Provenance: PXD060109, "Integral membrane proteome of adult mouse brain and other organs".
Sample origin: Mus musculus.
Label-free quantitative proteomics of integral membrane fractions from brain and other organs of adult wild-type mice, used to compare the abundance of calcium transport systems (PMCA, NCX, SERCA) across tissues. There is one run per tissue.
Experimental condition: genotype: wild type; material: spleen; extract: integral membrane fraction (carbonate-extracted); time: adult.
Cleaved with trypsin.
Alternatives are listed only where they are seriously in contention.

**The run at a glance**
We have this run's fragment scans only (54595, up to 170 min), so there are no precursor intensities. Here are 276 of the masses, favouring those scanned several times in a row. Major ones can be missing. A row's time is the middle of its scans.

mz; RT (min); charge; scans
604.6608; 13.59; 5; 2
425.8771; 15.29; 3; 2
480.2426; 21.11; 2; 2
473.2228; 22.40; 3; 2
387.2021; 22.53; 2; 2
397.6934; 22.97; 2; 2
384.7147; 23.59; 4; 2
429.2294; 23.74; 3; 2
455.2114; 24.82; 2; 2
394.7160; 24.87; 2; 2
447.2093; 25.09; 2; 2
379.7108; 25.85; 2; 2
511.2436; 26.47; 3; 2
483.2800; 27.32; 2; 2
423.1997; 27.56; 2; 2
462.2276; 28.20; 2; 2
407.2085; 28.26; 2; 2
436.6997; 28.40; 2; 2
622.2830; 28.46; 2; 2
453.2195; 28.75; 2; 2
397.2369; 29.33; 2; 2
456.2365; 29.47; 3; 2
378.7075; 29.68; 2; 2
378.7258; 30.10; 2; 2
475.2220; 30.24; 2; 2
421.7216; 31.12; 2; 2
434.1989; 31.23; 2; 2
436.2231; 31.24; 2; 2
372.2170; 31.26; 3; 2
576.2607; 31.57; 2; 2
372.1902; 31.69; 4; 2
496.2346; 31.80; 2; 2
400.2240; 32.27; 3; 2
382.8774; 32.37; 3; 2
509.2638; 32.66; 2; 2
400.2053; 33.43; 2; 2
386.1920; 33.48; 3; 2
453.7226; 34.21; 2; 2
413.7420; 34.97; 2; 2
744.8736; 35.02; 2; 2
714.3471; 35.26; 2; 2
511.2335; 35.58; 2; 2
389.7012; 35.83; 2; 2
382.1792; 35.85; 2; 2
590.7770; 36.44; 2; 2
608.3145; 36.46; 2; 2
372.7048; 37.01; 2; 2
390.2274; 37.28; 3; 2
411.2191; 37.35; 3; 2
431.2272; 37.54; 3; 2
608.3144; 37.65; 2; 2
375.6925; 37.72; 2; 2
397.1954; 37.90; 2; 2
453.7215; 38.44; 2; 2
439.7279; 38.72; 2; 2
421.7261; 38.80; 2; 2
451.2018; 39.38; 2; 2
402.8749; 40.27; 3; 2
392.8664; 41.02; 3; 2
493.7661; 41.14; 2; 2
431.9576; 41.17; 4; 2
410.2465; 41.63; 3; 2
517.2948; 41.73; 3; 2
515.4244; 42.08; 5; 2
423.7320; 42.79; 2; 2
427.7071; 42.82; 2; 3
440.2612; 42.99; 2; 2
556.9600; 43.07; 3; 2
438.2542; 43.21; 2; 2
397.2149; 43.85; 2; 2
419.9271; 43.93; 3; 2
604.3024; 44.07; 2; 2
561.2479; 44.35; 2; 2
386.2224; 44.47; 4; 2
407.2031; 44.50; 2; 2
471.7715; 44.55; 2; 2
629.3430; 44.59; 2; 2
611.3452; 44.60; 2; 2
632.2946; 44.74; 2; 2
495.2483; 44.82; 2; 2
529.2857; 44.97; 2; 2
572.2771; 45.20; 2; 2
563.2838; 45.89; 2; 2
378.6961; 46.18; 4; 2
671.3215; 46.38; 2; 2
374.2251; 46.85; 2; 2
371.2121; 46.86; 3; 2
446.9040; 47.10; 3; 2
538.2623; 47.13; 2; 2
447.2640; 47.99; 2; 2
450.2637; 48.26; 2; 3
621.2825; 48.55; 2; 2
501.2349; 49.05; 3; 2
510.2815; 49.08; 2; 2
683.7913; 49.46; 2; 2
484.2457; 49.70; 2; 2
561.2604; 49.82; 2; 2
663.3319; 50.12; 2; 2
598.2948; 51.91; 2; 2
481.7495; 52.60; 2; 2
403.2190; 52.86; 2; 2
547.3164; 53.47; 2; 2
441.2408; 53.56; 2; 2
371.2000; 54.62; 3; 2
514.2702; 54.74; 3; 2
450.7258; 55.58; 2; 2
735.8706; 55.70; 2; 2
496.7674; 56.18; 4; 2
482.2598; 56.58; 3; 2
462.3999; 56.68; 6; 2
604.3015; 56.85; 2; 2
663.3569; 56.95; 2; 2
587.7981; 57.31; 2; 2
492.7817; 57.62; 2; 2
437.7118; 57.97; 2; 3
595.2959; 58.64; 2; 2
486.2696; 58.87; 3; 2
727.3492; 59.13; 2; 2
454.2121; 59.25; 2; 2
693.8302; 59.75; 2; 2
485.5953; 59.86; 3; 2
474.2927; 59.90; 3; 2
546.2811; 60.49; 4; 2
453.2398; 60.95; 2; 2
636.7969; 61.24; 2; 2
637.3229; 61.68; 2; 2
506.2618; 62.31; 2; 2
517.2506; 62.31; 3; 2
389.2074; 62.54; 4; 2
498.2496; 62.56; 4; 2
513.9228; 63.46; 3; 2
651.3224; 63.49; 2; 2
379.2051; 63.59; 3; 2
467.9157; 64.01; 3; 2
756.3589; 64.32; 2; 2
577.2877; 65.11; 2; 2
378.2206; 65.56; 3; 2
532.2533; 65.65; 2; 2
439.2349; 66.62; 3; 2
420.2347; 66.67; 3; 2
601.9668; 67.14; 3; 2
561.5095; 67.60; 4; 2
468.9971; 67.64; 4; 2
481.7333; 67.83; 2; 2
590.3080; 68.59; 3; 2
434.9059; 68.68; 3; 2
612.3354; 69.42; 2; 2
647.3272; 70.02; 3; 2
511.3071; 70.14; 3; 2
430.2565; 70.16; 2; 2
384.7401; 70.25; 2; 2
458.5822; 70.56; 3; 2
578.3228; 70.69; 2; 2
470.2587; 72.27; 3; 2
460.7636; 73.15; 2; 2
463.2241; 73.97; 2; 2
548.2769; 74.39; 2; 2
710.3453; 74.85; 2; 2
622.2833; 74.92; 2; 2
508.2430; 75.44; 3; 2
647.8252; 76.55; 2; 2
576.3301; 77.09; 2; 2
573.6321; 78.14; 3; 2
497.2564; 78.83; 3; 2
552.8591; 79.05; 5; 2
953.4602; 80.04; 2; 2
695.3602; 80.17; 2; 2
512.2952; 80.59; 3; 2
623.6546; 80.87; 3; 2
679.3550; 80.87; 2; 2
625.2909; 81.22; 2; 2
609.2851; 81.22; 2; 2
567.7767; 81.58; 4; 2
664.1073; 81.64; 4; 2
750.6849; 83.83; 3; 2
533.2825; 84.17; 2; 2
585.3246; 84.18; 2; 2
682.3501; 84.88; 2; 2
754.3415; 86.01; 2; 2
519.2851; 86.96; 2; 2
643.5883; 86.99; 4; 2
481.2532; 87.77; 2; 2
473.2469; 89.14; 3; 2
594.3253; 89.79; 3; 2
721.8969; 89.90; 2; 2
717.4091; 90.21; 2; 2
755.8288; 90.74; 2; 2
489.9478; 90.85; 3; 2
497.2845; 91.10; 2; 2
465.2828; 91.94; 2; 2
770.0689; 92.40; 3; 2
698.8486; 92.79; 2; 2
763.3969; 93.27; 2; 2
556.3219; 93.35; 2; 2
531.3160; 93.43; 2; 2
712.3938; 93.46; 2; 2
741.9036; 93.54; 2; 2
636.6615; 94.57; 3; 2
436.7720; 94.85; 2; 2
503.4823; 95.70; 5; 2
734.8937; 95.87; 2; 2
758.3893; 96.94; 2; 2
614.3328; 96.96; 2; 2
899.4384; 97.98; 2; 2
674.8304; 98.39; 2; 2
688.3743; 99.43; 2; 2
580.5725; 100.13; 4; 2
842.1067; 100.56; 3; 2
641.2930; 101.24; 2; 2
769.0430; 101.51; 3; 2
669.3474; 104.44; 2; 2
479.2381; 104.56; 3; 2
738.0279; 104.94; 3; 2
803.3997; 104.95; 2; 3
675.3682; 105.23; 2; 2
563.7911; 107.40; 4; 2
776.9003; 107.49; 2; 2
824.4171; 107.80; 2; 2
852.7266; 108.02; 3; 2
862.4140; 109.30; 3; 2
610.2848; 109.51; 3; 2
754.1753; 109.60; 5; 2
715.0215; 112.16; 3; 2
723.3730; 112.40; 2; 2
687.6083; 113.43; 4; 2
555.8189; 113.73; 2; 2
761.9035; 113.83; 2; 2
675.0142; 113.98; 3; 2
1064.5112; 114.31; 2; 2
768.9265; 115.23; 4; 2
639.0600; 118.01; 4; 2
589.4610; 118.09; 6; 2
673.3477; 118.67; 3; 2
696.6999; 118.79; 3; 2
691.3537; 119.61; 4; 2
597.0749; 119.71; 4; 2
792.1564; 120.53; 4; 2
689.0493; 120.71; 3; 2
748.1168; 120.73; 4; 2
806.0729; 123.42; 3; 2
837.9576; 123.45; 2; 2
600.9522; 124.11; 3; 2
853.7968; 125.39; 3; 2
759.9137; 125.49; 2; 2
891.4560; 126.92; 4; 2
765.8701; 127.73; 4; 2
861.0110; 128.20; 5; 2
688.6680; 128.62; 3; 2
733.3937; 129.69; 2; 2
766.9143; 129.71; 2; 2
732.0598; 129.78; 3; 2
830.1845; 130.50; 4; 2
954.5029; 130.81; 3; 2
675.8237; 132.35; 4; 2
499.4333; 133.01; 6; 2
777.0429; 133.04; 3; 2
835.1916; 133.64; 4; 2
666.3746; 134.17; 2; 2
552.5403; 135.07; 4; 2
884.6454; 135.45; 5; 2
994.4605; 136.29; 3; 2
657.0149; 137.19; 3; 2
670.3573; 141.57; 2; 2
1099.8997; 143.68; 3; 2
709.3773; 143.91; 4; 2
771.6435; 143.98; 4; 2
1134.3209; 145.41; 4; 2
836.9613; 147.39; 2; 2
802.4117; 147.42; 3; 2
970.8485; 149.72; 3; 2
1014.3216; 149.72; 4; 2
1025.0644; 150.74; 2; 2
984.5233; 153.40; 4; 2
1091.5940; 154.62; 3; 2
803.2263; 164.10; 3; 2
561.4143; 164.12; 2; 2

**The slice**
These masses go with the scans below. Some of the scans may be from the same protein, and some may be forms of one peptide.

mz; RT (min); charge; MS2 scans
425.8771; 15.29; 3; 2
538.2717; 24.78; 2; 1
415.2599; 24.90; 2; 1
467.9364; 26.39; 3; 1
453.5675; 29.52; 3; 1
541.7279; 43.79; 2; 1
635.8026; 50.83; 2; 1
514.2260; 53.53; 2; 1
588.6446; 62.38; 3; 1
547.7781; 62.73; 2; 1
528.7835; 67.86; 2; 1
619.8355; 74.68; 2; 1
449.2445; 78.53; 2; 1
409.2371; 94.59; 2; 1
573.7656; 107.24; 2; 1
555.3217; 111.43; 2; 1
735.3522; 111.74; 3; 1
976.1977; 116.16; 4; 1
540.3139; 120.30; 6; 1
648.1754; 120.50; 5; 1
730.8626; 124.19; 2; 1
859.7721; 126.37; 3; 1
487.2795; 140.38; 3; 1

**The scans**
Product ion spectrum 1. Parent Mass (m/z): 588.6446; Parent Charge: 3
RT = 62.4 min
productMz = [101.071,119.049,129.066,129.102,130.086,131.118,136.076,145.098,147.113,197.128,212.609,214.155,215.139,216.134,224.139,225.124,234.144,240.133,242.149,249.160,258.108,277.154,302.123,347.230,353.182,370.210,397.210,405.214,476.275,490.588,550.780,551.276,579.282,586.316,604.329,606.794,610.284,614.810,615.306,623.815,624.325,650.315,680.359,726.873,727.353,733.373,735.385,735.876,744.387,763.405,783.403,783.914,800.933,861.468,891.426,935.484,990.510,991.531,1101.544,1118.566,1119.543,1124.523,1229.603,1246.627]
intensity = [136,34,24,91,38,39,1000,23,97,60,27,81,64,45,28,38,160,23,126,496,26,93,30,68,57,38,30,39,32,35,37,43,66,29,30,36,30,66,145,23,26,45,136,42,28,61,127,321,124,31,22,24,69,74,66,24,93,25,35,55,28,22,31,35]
Match: YLQLQQEKEQELSK
Assignment confidence: secure
From: Golgi integral membrane protein 4 (Golim4, Q8BXA1)
Fragment assignments: 101.07: immonium Q, 129.10: y1-H2O, 130.09: y1-NH3, 136.08: immonium Y, 147.11: y1, 214.16: int(LQ-CO), 216.13: y2-H2O, 234.14: y2, 242.15: int(LQ), 249.16: a2, 258.11: int(QE), 277.15: b2, 347.23: y3, 370.21: int(QLQ), 405.21: b3, 476.28: y4, 550.78: y9-H2O²⁺, 551.28: y9-NH3²⁺, 586.32: y5-H2O, 604.33: y5, 614.81: y10-H2O²⁺, 615.31: y10-NH3²⁺, 623.82: y10²⁺, 680.36: y11²⁺, 733.37: y6, 735.39: y12-H2O²⁺, 735.88: y12-NH3²⁺, 744.39: y12²⁺, 800.93: y13²⁺, 861.47: y7, 990.51: y8, 1101.54: y9-NH3, 1118.57: y9, 1229.60: y10-NH3, 1246.63: y10

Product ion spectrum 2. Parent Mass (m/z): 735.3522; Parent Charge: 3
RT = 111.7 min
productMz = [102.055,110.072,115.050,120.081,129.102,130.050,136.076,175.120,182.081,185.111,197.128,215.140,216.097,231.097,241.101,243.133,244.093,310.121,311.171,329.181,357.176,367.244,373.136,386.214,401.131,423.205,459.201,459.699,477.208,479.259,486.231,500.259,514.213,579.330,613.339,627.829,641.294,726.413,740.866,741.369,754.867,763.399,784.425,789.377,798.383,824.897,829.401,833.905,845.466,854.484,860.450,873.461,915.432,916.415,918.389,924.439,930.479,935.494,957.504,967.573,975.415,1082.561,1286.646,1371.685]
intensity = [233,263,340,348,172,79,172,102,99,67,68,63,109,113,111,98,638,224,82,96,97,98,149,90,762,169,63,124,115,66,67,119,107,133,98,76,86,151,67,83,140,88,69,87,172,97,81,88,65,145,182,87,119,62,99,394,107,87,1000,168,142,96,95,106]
Match: GGELPLRPDFFGPSQEHSAY
Assignment confidence: probable
From: Type-1 angiotensin II receptor-associated protein (Agtrap, Q9WVK0)
Fragment assignments: 102.06: immonium E, 110.07: immonium H, 115.05: b2, 120.08: immonium F, 136.08: immonium Y, 182.08: y1, 216.10: a3, 244.09: b3, 329.18: a4, 357.18: b4, 367.24: int(PLR), 459.20: y4-H2O, 459.70: y8²⁺, 477.21: y4, 915.43: y16-H2O²⁺, 918.39: y8, 924.44: y16²⁺, 935.49: b9, 975.42: y9, 1082.56: b10, 1286.65: b12

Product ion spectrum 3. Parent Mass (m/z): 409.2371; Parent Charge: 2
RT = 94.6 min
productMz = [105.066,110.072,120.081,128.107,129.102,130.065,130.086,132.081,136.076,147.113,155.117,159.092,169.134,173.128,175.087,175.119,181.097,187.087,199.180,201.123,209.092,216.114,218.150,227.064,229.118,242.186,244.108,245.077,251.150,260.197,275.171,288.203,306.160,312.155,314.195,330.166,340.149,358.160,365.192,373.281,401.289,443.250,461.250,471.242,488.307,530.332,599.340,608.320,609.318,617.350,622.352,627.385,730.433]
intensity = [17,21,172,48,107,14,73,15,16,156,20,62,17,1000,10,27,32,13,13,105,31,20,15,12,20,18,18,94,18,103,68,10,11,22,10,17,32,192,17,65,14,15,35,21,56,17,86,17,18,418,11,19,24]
Match: SIEDLLK
Assignment confidence: secure
From: Multimerin-1 (Mmrn1, B2RPV6) (or a close relative)
Fragment assignments: 129.10: y1-H2O, 130.09: y1-NH3, 147.11: y1, 173.13: a2, 201.12: b2, 227.06: int(ED-H2O), 229.12: int(DL), 242.19: y2-H2O, 245.08: int(ED), 260.20: y2, 312.16: b3-H2O, 330.17: b3, 340.15: int(IED-H2O), 358.16: int(IED), 373.28: y3, 471.24: int(IEDL), 488.31: y4, 599.34: y5-H2O, 617.35: y5, 730.43: y6

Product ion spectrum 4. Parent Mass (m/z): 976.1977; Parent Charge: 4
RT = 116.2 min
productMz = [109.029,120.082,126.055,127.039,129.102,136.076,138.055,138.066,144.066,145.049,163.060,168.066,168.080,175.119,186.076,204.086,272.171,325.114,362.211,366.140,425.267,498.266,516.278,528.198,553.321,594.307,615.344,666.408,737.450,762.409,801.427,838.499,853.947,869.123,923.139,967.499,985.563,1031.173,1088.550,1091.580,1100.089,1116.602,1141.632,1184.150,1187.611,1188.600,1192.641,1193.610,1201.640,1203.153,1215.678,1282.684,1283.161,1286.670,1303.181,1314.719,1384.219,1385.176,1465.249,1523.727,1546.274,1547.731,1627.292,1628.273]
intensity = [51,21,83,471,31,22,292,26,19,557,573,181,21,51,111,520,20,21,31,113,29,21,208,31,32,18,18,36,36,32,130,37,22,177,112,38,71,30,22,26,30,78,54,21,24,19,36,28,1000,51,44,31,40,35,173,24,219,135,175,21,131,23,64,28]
Match: APPRN[Glycan:HexNAc2Hex8]YSVVVMFTALQLHR
Assignment confidence: probable
From: Dolichyl-diphosphooligosaccharide--protein glycosyltransferase subunit MAGT1 (Magt1, Q9CQY5)
Fragment assignments: 120.08: immonium F, 136.08: immonium Y, 138.06: HexNAc fragment, 144.07: HexNAc fragment, 168.07: HexNAc-2H2O, 175.12: y1, 186.08: HexNAc-H2O, 204.09: HexNAc, 366.14: HexHexNAc, 425.27: y3, 528.20: Hex2HexNAc, 553.32: y4, 666.41: y5, 737.45: y6, 801.43: Y1³⁺, 838.50: y7, 869.12: Y2³⁺, 923.14: Y3³⁺, 967.50: b9-NH3, 985.56: y8, 1031.17: Y5³⁺, 1100.09: Y0²⁺, 1116.60: y9, 1201.64: Y1²⁺, 1215.68: y10, 1303.18: Y2²⁺, 1314.72: y11, 1384.22: Y3²⁺, 1465.25: Y4²⁺, 1546.27: Y5²⁺

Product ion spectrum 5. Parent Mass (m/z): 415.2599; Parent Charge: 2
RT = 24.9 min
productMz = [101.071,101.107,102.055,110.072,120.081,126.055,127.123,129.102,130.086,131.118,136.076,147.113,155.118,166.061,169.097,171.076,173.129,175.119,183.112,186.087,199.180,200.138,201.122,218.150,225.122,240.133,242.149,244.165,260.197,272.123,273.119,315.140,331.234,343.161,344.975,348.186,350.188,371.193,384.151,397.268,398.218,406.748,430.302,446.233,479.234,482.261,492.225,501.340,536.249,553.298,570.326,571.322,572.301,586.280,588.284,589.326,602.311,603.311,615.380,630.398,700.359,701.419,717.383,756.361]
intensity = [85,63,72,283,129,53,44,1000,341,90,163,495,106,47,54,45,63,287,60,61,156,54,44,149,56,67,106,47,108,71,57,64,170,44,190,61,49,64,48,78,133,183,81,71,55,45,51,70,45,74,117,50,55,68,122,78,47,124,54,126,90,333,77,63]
Match: KAEAVALK
Assignment confidence: secure
From: Golgi integral membrane protein 4 (Golim4, Q8BXA1)
Fragment assignments: 101.11: a1, 102.06: immonium E, 129.10: y1-H2O, 130.09: y1-NH3, 147.11: y1, 183.11: b2-NH3, 200.14: b2, 242.15: int(AVA), 260.20: y2, 272.12: int(AEA), 331.23: y3, 371.19: int(AEAV), 406.75: precursor-NH3²⁺, 430.30: y4, 482.26: b5-NH3, 501.34: y5, 553.30: b6-NH3, 570.33: b6, 701.42: y7

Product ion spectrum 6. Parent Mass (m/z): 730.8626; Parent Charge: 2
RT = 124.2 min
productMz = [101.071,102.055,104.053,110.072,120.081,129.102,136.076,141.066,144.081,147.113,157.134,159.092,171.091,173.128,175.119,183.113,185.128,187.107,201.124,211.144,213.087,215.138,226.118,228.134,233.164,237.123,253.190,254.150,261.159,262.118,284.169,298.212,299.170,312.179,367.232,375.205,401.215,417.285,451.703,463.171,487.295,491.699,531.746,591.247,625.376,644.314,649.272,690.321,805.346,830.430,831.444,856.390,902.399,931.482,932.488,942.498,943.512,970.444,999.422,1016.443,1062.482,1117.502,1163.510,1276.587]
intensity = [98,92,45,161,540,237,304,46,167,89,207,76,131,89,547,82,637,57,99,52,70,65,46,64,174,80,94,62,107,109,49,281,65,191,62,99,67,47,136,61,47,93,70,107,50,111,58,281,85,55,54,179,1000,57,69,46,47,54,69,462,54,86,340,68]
Match: LALFNPDVS[Formyl]WDR
Assignment confidence: probable
From: Cytochrome c oxidase subunit NDUFA4 (Ndufa4, Q62425)
Fragment assignments: 120.08: immonium F, 157.13: a2, 159.09: immonium W, 175.12: y1, 185.13: b2, 213.09: int(PD), 233.16: int(LF-CO), 261.16: int(LF), 262.12: int(FN), 298.21: b3, 375.21: int(LFN), 451.70: y7²⁺, 591.25: y4, 690.32: y5, 805.35: y6, 902.40: y7, 999.42: y8-NH3, 1016.44: y8, 1163.51: y9, 1276.59: y10

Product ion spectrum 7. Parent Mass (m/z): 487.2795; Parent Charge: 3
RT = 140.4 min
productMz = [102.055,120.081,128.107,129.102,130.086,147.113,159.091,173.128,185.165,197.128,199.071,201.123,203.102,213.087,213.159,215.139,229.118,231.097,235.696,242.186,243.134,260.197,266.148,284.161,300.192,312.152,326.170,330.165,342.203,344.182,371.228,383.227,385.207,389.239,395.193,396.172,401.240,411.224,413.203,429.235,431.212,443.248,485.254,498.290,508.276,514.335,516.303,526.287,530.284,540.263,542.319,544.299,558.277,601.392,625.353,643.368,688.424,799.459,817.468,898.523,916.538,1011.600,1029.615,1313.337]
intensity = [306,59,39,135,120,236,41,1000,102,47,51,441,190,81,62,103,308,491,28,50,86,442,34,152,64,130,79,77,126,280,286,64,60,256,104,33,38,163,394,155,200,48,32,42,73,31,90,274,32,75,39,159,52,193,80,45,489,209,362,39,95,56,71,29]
Match: SLTELVESIVEIK
Assignment confidence: secure
From: Multimerin-1 (Mmrn1, B2RPV6)
Fragment assignments: 102.06: immonium E, 129.10: y1-H2O, 130.09: y1-NH3, 147.11: y1, 173.13: a2, 185.17: int(LV-CO), 197.13: int(LT-H2O), 201.12: b2, 203.10: int(TE-CO), 213.09: int(TE-H2O), 213.16: int(LV), 215.14: int(LT), 229.12: int(VE), 231.10: int(TE), 242.19: y2-H2O, 243.13: int(EL), 260.20: y2, 284.16: b3-H2O, 300.19: int(SIV), 312.15: int(ESI-H2O), 326.17: int(LTE-H2O), 330.17: int(ESI), 342.20: int(ELV), 344.18: int(LTE), 371.23: y3-H2O, 389.24: y3, 413.20: b4-H2O, 429.24: int(LVES), 431.21: b4, 443.25: int(TELV), 516.30: a5, 526.29: b5-H2O, 544.30: b5, 601.39: y5, 625.35: b6-H2O, 643.37: b6, 688.42: y6, 799.46: y7-H2O, 817.47: y7, 898.52: y8-H2O, 916.54: y8, 1011.60: y9-H2O, 1029.62: y9

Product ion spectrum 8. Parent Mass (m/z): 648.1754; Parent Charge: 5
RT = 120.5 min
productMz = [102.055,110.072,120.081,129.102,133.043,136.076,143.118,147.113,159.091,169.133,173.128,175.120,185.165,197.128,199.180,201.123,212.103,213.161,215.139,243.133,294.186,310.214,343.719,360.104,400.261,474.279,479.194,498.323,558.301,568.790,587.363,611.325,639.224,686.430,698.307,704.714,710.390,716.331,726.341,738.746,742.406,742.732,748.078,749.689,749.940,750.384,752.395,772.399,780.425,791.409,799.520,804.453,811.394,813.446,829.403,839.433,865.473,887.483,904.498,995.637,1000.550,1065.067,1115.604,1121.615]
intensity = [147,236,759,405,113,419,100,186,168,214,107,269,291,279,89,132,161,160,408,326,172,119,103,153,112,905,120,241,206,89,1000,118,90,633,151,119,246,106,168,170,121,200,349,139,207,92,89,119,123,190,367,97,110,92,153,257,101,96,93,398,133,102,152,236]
Match: IEASKNELHNLLDKPQLQGIPVLVLGNKR
Assignment confidence: probable
From: ADP-ribosylation factor-like protein 8A (Arl8a, Q8VEH3)
Fragment assignments: 102.06: immonium E, 110.07: immonium H, 169.13: int(PV-CO), 175.12: y1, 185.17: int(VL-CO), 197.13: int(PV), 213.16: int(VL), 215.14: a2, 243.13: b2, 294.19: y5²⁺, 310.21: int(IPV), 343.72: y6²⁺, 400.26: y7²⁺, 474.28: y4, 498.32: y9²⁺, 568.79: b10²⁺, 587.36: y5, 686.43: y6, 710.39: b19³⁺, 748.08: b20³⁺, 780.43: b21³⁺, 799.52: y7, 813.45: b22³⁺, 995.64: y9, 1065.07: b19²⁺, 1121.62: b20²⁺

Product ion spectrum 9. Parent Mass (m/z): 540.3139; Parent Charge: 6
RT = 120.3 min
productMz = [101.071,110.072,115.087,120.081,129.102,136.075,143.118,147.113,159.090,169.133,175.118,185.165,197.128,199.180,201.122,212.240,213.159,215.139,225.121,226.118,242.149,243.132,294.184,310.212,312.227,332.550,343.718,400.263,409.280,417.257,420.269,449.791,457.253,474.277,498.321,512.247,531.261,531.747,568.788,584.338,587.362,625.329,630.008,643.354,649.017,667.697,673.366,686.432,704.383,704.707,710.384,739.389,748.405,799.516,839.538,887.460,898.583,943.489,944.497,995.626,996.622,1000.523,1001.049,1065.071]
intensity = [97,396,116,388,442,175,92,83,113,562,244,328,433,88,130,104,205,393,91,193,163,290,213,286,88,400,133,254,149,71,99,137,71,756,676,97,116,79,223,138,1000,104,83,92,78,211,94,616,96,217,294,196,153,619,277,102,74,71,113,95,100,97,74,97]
The same neutral mass as scan 8, at another charge and at about the same time. Shared peaks include that scan's y5, y5²⁺, y6, y6²⁺, y7, y7²⁺, y9 and y9²⁺.
Match: IEASKNELHNLLDKPQLQGIPVLVLGNKR
Assignment confidence: secure
From: ADP-ribosylation factor-like protein 8A (Arl8a, Q8VEH3)
Fragment assignments: 101.07: immonium Q, 110.07: immonium H, 169.13: int(PV-CO), 175.12: y1, 185.17: int(VL-CO), 197.13: int(PV), 213.16: int(VL), 215.14: a2, 225.12: b2-H2O, 226.12: int(PQ), 242.15: int(QL), 243.13: b2, 294.18: y5²⁺, 310.21: int(IPV), 312.23: int(VLV), 332.55: y9³⁺, 343.72: y6²⁺, 400.26: y7²⁺, 409.28: int(PVLV), 417.26: y3, 449.79: y8²⁺, 457.25: y4-NH3, 474.28: y4, 498.32: y9²⁺, 568.79: b10²⁺, 587.36: y5, 625.33: b11²⁺, 673.37: b12-NH3²⁺, 686.43: y6, 710.38: b19³⁺, 739.39: b13²⁺, 799.52: y7, 898.58: y8, 995.63: y9, 996.62: y9 isotope, 1065.07: b19²⁺

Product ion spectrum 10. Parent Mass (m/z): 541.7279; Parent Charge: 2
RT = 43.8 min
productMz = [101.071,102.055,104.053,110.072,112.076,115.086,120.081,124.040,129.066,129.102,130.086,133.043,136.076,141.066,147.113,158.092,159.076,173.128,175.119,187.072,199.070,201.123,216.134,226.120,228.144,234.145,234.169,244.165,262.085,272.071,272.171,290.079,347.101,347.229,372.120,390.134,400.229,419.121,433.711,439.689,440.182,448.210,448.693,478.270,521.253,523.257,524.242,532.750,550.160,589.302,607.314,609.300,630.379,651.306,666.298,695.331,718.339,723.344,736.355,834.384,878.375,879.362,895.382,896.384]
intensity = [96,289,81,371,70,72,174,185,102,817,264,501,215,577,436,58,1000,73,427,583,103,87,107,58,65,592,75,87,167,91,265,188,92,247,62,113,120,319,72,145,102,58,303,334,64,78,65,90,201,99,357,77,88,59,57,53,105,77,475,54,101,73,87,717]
Match: GEC[Carbamidomethyl]EEMLSK
Assignment confidence: secure
From: Multimerin-1 (Mmrn1, B2RPV6)
Fragment assignments: 102.06: immonium E, 104.05: immonium M, 129.10: y1-H2O, 130.09: y1-NH3, 133.04: immonium C(cam), 147.11: y1, 159.08: a2, 173.13: int(LS-CO), 187.07: b2, 201.12: int(LS), 216.13: y2-H2O, 234.15: y2, 262.09: int(EC[Carbamidomethyl]-CO), 272.07: int(EC[Carbamidomethyl]-H2O), 290.08: int(EC[Carbamidomethyl]), 347.10: b3, 347.23: y3, 372.12: int(EEM-H2O), 390.13: int(EEM), 419.12: int(EC[Carbamidomethyl]E), 439.69: y7-H2O²⁺, 440.18: y7-NH3²⁺, 448.69: y7²⁺, 478.27: y4, 550.16: int(C[Carbamidomethyl]EEM), 589.30: y5-H2O, 607.31: y5, 718.34: y6-H2O, 736.36: y6, 878.38: y7-H2O, 879.36: y7-NH3, 896.38: y7

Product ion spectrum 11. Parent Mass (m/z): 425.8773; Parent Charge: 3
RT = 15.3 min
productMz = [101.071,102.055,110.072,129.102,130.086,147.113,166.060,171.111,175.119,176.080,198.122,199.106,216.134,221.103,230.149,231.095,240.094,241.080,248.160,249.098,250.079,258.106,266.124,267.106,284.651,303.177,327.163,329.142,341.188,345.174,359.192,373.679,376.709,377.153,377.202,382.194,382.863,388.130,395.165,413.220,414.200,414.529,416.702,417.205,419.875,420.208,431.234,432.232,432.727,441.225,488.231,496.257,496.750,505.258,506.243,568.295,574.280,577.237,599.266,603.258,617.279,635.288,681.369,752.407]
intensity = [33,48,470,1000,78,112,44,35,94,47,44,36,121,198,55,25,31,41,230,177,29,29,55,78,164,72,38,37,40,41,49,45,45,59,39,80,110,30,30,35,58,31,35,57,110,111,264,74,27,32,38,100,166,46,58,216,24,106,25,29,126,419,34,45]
Match: EHQEALHQQR
Assignment confidence: secure
From: Golgi integral membrane protein 4 (Golim4, Q8BXA1)
Fragment assignments: 101.07: immonium Q, 102.06: a1, 110.07: immonium H, 175.12: y1, 240.09: int(QE-H2O), 249.10: b2-H2O, 258.11: int(QE), 266.12: int(HQ), 267.11: b2, 284.65: y4²⁺, 303.18: y2, 329.14: int(QEA), 341.19: y5²⁺, 376.71: y6²⁺, 377.15: b3-H2O, 382.86: y9³⁺, 395.17: b3, 413.22: y3-H2O, 414.20: b7-H2O²⁺, 419.88: precursor-H2O³⁺, 420.21: precursor-NH3³⁺, 431.23: y3, 432.23: y7-H2O²⁺, 432.73: y7-NH3²⁺, 441.23: y7²⁺, 496.26: y8-H2O²⁺, 496.75: y8-NH3²⁺, 505.26: y8²⁺, 568.30: y4, 577.24: b5-H2O, 681.37: y5, 752.41: y6

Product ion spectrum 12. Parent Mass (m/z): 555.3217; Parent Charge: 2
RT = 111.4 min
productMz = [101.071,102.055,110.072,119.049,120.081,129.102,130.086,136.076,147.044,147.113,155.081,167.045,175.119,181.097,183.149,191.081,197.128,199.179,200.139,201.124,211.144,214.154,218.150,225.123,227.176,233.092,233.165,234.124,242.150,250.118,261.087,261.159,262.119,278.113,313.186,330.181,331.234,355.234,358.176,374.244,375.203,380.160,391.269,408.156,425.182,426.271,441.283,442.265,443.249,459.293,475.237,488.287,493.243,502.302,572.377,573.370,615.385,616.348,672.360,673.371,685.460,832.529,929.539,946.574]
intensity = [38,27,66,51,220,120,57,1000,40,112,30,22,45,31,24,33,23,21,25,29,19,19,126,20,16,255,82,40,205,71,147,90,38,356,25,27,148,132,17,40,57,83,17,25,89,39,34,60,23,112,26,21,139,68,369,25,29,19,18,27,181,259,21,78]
Match: YNFILQIAK
Assignment confidence: secure
From: Multimerin-1 (Mmrn1, B2RPV6)
Fragment assignments: 101.07: immonium Q, 120.08: immonium F, 129.10: y1-H2O, 130.09: y1-NH3, 136.08: immonium Y, 147.11: y1, 199.18: int(IL-CO), 200.14: y2-H2O, 201.12: y2-NH3, 214.15: int(LQ-CO), 218.15: y2, 227.18: int(IL), 233.17: int(FI-CO), 234.12: int(NF-CO), 242.15: int(LQ), 250.12: a2, 261.09: b2-NH3, 261.16: int(FI), 262.12: int(NF), 278.11: b2, 313.19: int(QIA), 331.23: y3, 355.23: int(ILQ), 374.24: int(FIL), 375.20: int(NFI), 408.16: b3-NH3, 425.18: b3, 426.27: int(LQIA), 441.28: y4-H2O, 442.27: y4-NH3, 459.29: y4, 488.29: int(NFIL), 502.30: int(FILQ), 572.38: y5, 685.46: y6, 832.53: y7, 929.54: y8-NH3, 946.57: y8

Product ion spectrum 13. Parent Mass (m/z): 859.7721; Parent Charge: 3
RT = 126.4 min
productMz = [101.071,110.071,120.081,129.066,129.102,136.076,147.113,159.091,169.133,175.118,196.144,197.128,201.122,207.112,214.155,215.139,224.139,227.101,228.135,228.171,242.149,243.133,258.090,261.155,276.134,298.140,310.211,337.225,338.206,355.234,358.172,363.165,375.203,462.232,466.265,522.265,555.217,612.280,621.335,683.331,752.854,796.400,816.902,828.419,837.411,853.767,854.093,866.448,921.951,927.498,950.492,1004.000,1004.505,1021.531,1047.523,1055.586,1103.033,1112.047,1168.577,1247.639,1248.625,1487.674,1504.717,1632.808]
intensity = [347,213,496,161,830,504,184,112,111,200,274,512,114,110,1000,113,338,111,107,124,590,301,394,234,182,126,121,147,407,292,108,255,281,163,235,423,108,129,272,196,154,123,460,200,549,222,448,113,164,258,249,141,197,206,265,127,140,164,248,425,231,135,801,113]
Match: QLLESFQVKPC[Carbamidomethyl]PEAISEVFNNK
Assignment confidence: secure
From: CD9 antigen (Cd9, P40240)
Fragment assignments: 101.07: a1, 120.08: immonium F, 129.10: y1-H2O, 147.11: y1, 201.12: int(IS), 214.16: a2, 215.14: int(LE-CO), 224.14: b2-H2O, 227.10: int(PE), 228.14: int(QV), 228.17: int(VK), 242.15: b2, 243.13: int(LE), 258.09: int(PC[Carbamidomethyl]), 261.16: y2, 276.13: int(FQ), 298.14: int(PEA), 337.23: b3-H2O, 338.21: b3-NH3, 355.23: b3, 358.17: y3-NH3, 363.17: int(SFQ), 375.20: y3, 462.23: int(SFQV), 466.27: b4-H2O, 522.27: y4, 621.34: y5, 752.85: y13²⁺, 816.90: y14²⁺, 828.42: b7-H2O, 837.41: y7, 853.77: precursor-H2O³⁺, 854.09: precursor-NH3³⁺, 866.45: y15²⁺, 921.95: y16-NH3²⁺, 927.50: b8-H2O, 950.49: y8, 1004.00: y17²⁺, 1004.51: y9-NH3, 1021.53: y9, 1047.52: y18²⁺, 1055.59: b9-H2O, 1103.03: y19-H2O²⁺, 1112.05: y19²⁺, 1168.58: y20²⁺, 1247.64: y11, 1487.67: y13-NH3, 1504.72: y13, 1632.81: y14

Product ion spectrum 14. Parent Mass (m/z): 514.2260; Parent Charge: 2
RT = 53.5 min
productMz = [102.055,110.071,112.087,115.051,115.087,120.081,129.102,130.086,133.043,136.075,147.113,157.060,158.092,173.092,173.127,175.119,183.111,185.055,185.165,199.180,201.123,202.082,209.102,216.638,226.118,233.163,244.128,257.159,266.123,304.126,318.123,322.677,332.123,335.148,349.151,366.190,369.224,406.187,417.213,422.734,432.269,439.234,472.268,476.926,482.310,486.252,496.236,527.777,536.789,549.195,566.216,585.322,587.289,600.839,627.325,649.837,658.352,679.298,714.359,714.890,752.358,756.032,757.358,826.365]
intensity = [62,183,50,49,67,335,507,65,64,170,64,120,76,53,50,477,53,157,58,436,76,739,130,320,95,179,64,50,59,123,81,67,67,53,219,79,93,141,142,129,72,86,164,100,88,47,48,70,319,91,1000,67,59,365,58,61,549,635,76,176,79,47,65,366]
Match: SNFIC[Carbamidomethyl]AC[Carbamidomethyl]R
Assignment confidence: secure
From: Multimerin-1 (Mmrn1, B2RPV6)
Fragment assignments: 112.09: immonium R-NH3, 120.08: immonium F, 133.04: immonium C(cam), 158.09: y1-NH3, 175.12: y1, 185.06: b2-NH3, 202.08: b2, 318.12: y2-NH3, 332.12: b3-NH3, 335.15: y2, 349.15: b3, 406.19: y3, 549.20: y4-NH3, 566.22: y4, 679.30: y5, 826.37: y6

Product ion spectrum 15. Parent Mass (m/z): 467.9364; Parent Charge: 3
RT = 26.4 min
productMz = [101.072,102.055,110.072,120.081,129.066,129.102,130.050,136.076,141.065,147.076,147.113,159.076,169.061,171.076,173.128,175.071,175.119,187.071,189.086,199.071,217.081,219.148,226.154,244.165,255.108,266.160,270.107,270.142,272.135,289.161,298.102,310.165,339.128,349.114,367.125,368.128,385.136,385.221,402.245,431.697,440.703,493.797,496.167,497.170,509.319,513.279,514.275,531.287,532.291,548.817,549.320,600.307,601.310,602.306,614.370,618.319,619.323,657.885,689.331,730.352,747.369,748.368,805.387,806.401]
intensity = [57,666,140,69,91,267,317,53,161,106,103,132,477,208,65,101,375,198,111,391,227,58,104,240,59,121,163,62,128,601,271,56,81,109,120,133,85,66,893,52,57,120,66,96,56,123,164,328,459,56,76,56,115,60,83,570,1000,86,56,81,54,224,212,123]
Match: SSLQHQVIHKPK
Assignment confidence: probable
From: Multimerin-1 (Mmrn1, B2RPV6)
Fragment assignments: 101.07: immonium Q, 110.07: immonium H, 129.10: y1-H2O, 147.08: a2, 147.11: y1, 175.07: b2, 226.15: y2-H2O, 244.17: y2, 270.14: b3-H2O, 493.80: y8²⁺, 509.32: y4, 614.37: y10²⁺, 657.89: y11²⁺

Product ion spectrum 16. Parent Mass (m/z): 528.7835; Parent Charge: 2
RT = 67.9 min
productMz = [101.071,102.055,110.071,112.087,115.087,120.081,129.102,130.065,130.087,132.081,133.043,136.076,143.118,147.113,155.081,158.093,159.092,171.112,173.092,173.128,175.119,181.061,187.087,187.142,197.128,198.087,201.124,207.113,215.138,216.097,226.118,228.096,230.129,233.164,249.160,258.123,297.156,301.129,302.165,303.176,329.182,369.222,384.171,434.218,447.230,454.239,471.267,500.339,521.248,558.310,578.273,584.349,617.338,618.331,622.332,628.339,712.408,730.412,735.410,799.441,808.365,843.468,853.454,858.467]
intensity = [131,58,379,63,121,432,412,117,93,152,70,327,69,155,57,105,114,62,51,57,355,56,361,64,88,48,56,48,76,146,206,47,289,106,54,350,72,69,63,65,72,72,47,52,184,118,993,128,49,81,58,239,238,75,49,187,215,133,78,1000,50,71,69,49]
Match: AWSQLPGAAR
Assignment confidence: secure
From: Aldehyde dehydrogenase family 16 member A1 (Aldh16a1, Q571I9)
Fragment assignments: 101.07: immonium Q, 112.09: immonium R-NH3, 158.09: y1-NH3, 159.09: immonium W, 175.12: y1, 226.12: int(PGA), 230.13: a2, 258.12: b2, 297.16: int(PGAA), 329.18: int(SQL), 454.24: y5-NH3, 471.27: y5, 584.35: y6, 712.41: y7, 799.44: y8

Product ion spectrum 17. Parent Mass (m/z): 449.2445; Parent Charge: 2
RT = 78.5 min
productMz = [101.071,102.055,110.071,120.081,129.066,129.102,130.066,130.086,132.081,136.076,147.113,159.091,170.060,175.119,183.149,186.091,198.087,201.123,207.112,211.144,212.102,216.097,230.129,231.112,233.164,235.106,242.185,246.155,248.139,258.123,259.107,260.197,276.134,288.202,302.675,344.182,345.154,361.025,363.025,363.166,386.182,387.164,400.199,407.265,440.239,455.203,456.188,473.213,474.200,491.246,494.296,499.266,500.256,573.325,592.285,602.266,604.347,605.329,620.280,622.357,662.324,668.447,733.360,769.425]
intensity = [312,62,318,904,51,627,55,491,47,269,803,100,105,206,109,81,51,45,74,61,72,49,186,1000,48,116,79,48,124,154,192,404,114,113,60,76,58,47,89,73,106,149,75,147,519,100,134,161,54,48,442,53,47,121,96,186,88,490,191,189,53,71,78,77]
Match: QFQSFLK
Assignment confidence: secure
From: Multimerin-1 (Mmrn1, B2RPV6)
Fragment assignments: 101.07: a1, 120.08: immonium F, 129.10: y1-H2O, 130.09: y1-NH3, 147.11: y1, 198.09: int(QS-H2O), 207.11: int(SF-CO), 216.10: int(QS), 235.11: int(SF), 242.19: y2-H2O, 248.14: a2, 258.12: b2-H2O, 259.11: b2-NH3, 260.20: y2, 276.13: b2, 302.68: y5-H2O²⁺, 345.15: int(FQS-H2O), 363.17: int(FQS), 386.18: b3-H2O, 387.16: b3-NH3, 407.27: y3, 440.24: precursor-H2O²⁺, 473.21: b4-H2O, 474.20: b4-NH3, 494.30: y4, 604.35: y5-H2O, 605.33: y5-NH3, 620.28: b5-H2O, 622.36: y5, 733.36: b6-H2O, 769.43: y6

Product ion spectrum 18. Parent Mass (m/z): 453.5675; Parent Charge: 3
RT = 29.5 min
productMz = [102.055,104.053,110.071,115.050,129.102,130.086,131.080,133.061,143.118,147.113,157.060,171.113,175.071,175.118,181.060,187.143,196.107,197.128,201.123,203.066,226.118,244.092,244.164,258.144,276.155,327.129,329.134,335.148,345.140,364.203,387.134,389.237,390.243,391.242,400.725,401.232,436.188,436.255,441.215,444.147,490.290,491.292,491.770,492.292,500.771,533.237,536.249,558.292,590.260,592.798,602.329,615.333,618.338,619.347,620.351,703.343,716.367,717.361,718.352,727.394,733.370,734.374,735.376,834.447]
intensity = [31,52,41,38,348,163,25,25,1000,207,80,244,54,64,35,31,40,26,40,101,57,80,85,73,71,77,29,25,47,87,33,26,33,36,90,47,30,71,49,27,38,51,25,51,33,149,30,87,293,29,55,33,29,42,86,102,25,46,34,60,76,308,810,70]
Match: [Formyl]-SKDEPQRETLK
Assignment confidence: outside chance
Runners-up: SK[Formyl]DEPQRETLK (outside chance)
From: CD9 antigen (Cd9, P40240), if the peptide is right
Fragment assignments, assuming the first: 102.06: immonium E, 129.10: y1-H2O, 130.09: y1-NH3, 147.11: y1, 226.12: b2-H2O, 436.26: y7²⁺, 490.29: y4, 491.77: y8-H2O²⁺, 500.77: y8²⁺, 558.29: y9²⁺

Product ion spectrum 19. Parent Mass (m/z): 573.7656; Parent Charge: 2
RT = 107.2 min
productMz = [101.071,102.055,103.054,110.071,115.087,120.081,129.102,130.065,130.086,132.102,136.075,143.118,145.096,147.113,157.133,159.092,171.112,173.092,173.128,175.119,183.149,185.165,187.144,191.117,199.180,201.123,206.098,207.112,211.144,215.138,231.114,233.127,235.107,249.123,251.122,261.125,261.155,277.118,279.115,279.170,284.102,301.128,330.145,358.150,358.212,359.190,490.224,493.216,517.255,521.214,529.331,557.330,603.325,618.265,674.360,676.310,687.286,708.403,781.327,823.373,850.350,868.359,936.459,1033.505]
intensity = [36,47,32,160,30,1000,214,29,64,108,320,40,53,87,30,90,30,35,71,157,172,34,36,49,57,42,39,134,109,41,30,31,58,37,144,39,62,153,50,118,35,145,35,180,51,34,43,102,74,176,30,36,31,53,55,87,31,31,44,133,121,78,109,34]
Match: YHGYPYSFL
Assignment confidence: secure
From: Dolichyl-diphosphooligosaccharide--protein glycosyltransferase subunit MAGT1 (Magt1, Q9CQY5) (or a close relative)
Fragment assignments: 110.07: immonium H, 120.08: immonium F, 132.10: y1, 136.08: immonium Y, 207.11: int(SF-CO), 233.13: int(YP-CO), 235.11: int(SF), 261.13: int(YP), 279.17: y2, 301.13: b2, 358.15: b3, 493.22: a4, 521.21: b4, 618.27: b5, 781.33: b6, 850.35: b7-H2O, 868.36: b7

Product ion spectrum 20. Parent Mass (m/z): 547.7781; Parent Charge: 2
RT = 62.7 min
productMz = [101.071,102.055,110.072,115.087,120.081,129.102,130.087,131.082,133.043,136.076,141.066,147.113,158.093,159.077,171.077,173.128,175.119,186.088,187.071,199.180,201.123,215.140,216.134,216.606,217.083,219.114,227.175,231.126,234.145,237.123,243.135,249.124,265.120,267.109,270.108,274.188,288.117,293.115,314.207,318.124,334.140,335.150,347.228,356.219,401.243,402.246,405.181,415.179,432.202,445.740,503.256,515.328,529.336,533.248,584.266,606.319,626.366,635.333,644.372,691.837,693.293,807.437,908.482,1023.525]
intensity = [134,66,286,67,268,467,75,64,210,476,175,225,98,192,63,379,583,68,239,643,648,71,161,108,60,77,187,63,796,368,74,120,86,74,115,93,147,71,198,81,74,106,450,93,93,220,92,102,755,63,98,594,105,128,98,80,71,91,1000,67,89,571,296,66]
Match: ADTYELQVR
Assignment confidence: secure
From: Dolichyl-diphosphooligosaccharide--protein glycosyltransferase subunit MAGT1 (Magt1, Q9CQY5)
Fragment assignments: 101.07: immonium Q, 102.06: immonium E, 136.08: immonium Y, 158.09: y1-NH3, 159.08: a2, 175.12: y1, 187.07: b2, 270.11: b3-H2O, 274.19: y2, 288.12: b3, 402.25: y3, 445.74: y7-H2O²⁺, 503.26: y8-H2O²⁺, 515.33: y4, 626.37: y5-H2O, 644.37: y5, 807.44: y6, 908.48: y7

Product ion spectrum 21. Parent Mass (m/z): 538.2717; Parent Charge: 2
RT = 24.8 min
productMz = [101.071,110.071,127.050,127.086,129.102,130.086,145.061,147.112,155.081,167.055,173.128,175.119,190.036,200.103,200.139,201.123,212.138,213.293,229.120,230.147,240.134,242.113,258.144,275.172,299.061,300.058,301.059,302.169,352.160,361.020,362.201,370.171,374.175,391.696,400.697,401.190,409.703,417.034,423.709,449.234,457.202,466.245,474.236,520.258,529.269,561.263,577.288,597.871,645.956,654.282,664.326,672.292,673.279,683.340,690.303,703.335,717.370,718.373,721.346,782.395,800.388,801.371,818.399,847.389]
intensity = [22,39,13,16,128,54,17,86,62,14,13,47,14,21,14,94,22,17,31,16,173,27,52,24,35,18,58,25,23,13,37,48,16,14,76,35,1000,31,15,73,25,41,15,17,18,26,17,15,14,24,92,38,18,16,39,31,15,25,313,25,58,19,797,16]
Match: GSLPGSQSSQK
Assignment confidence: secure
From: Multimerin-1 (Mmrn1, B2RPV6)
Fragment assignments: 101.07: immonium Q, 127.05: b2-H2O, 127.09: int(PG-CO), 129.10: y1-H2O, 130.09: y1-NH3, 145.06: b2, 147.11: y1, 155.08: int(PG), 173.13: int(SL-CO), 201.12: int(SL), 230.15: a3, 240.13: b3-H2O, 242.11: int(PGS), 258.14: b3, 275.17: y2, 362.20: y3, 370.17: int(PGSQ), 400.70: y8-H2O²⁺, 401.19: y8-NH3²⁺, 409.70: y8²⁺, 449.23: y4, 457.20: int(PGSQS), 466.25: y9²⁺, 529.27: precursor-H2O²⁺, 577.29: y5, 664.33: y6, 703.34: y7-H2O, 721.35: y7, 800.39: y8-H2O, 801.37: b9, 818.40: y8

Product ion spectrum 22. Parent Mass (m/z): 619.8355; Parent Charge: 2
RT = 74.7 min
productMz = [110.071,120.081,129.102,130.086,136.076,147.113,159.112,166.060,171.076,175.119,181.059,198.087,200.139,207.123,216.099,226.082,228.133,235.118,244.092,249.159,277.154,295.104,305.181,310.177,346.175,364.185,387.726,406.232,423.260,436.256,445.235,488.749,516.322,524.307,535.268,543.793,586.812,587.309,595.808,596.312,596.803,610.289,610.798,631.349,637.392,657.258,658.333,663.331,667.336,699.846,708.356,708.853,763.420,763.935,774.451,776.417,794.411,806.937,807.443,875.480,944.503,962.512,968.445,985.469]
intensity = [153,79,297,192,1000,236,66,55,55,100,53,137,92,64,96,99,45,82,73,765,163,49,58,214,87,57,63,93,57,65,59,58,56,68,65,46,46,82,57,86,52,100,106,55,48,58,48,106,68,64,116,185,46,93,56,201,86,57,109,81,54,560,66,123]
Match: YISVLQETASK
Assignment confidence: secure
From: Multimerin-1 (Mmrn1, B2RPV6)
Fragment assignments: 129.10: y1-H2O, 130.09: y1-NH3, 136.08: immonium Y, 147.11: y1, 249.16: a2, 277.15: b2, 305.18: y3, 346.18: b3-H2O, 364.19: b3, 406.23: y4, 535.27: y5, 663.33: y6, 776.42: y7, 875.48: y8, 944.50: y9-H2O, 962.51: y9

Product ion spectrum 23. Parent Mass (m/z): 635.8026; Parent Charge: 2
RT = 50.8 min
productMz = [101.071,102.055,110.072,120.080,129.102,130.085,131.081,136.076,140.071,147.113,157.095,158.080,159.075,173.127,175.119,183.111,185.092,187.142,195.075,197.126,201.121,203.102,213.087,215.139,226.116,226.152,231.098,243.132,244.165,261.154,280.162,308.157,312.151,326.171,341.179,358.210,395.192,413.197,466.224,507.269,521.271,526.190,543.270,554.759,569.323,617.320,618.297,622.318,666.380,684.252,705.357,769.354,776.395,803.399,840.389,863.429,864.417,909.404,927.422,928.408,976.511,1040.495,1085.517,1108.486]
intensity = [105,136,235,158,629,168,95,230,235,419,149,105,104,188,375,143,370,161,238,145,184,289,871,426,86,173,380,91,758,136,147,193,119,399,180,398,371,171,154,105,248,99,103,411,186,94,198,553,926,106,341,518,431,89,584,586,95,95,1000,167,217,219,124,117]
Match: ETLSAM[Oxidation]TYNPK
Assignment confidence: secure
From: Multimerin-1 (Mmrn1, B2RPV6)
Fragment assignments: 102.06: a1, 129.10: y1-H2O, 130.09: y1-NH3, 131.08: int(SA-CO), 136.08: immonium Y, 147.11: y1, 159.08: int(SA), 173.13: int(LS-CO), 183.11: int(LS-H2O), 187.14: int(TL-CO), 197.13: int(TL-H2O), 201.12: int(LS), 203.10: a2, 213.09: b2-H2O, 215.14: int(TL), 226.15: y2-H2O, 231.10: b2, 244.17: y2, 326.17: b3-H2O, 341.18: y3-NH3, 358.21: y3, 521.27: y4, 622.32: y5, 705.36: y6-CH4SO, 769.35: y6, 776.40: y7-CH4SO, 840.39: y7, 863.43: y8-CH4SO, 909.40: y8-H2O, 927.42: y8, 976.51: y9-CH4SO

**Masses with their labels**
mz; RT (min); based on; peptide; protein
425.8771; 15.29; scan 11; EHQEALHQQR; Golim4
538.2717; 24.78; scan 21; GSLPGSQSSQK; Mmrn1
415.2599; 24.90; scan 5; KAEAVALK; Golim4
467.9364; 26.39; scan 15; SSLQHQVIHKPK; Mmrn1
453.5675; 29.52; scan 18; [Formyl]-SKDEPQRETLK (only a guess); Cd9, if the peptide is right
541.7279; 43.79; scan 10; GEC[Carbamidomethyl]EEMLSK; Mmrn1
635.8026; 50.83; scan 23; ETLSAM[Oxidation]TYNPK; Mmrn1
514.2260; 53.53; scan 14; SNFIC[Carbamidomethyl]AC[Carbamidomethyl]R; Mmrn1
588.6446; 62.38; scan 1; YLQLQQEKEQELSK; Golim4
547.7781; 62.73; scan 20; ADTYELQVR; Magt1
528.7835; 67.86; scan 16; AWSQLPGAAR; Aldh16a1
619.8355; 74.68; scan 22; YISVLQETASK; Mmrn1
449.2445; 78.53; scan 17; QFQSFLK; Mmrn1
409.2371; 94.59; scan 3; SIEDLLK; Mmrn1 (or a close relative)
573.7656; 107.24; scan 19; YHGYPYSFL; Magt1 (or a close relative)
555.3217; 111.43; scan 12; YNFILQIAK; Mmrn1
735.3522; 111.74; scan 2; GGELPLRPDFFGPSQEHSAY; Agtrap
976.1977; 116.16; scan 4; APPRN[Glycan:HexNAc2Hex8]YSVVVMFTALQLHR; Magt1
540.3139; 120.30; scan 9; IEASKNELHNLLDKPQLQGIPVLVLGNKR; Arl8a
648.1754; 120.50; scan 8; IEASKNELHNLLDKPQLQGIPVLVLGNKR; Arl8a
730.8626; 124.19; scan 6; LALFNPDVS[Formyl]WDR; Ndufa4
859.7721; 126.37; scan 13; QLLESFQVKPC[Carbamidomethyl]PEAISEVFNNK; Cd9
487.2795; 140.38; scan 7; SLTELVESIVEIK; Mmrn1

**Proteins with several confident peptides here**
- Scans 1, 5 and 11: 3 peptides of Golgi integral membrane protein 4 (Golim4, Q8BXA1). These scans cover residues 42-49, 157-170 and 392-401 of its 655 residues.
- Scans 3, 7, 10, 12, 14, 15, 17, 21, 22 and 23: 10 peptides of Multimerin-1 (Mmrn1, B2RPV6). These scans cover residues 354-360, 366-372, 529-539, 574-582, 641-652, 733-743, 778-786, 933-956 and 1043-1050 of its 1210 residues. 1 of the peptides could also come from a close relative.
- Scans 4, 19 and 20: 3 peptides of Dolichyl-diphosphooligosaccharide--protein glycosyltransferase subunit MAGT1 (Magt1, Q9CQY5). These scans cover residues 67-85, 151-159 and 325-333 of its 335 residues. 1 of the peptides could also come from a close relative.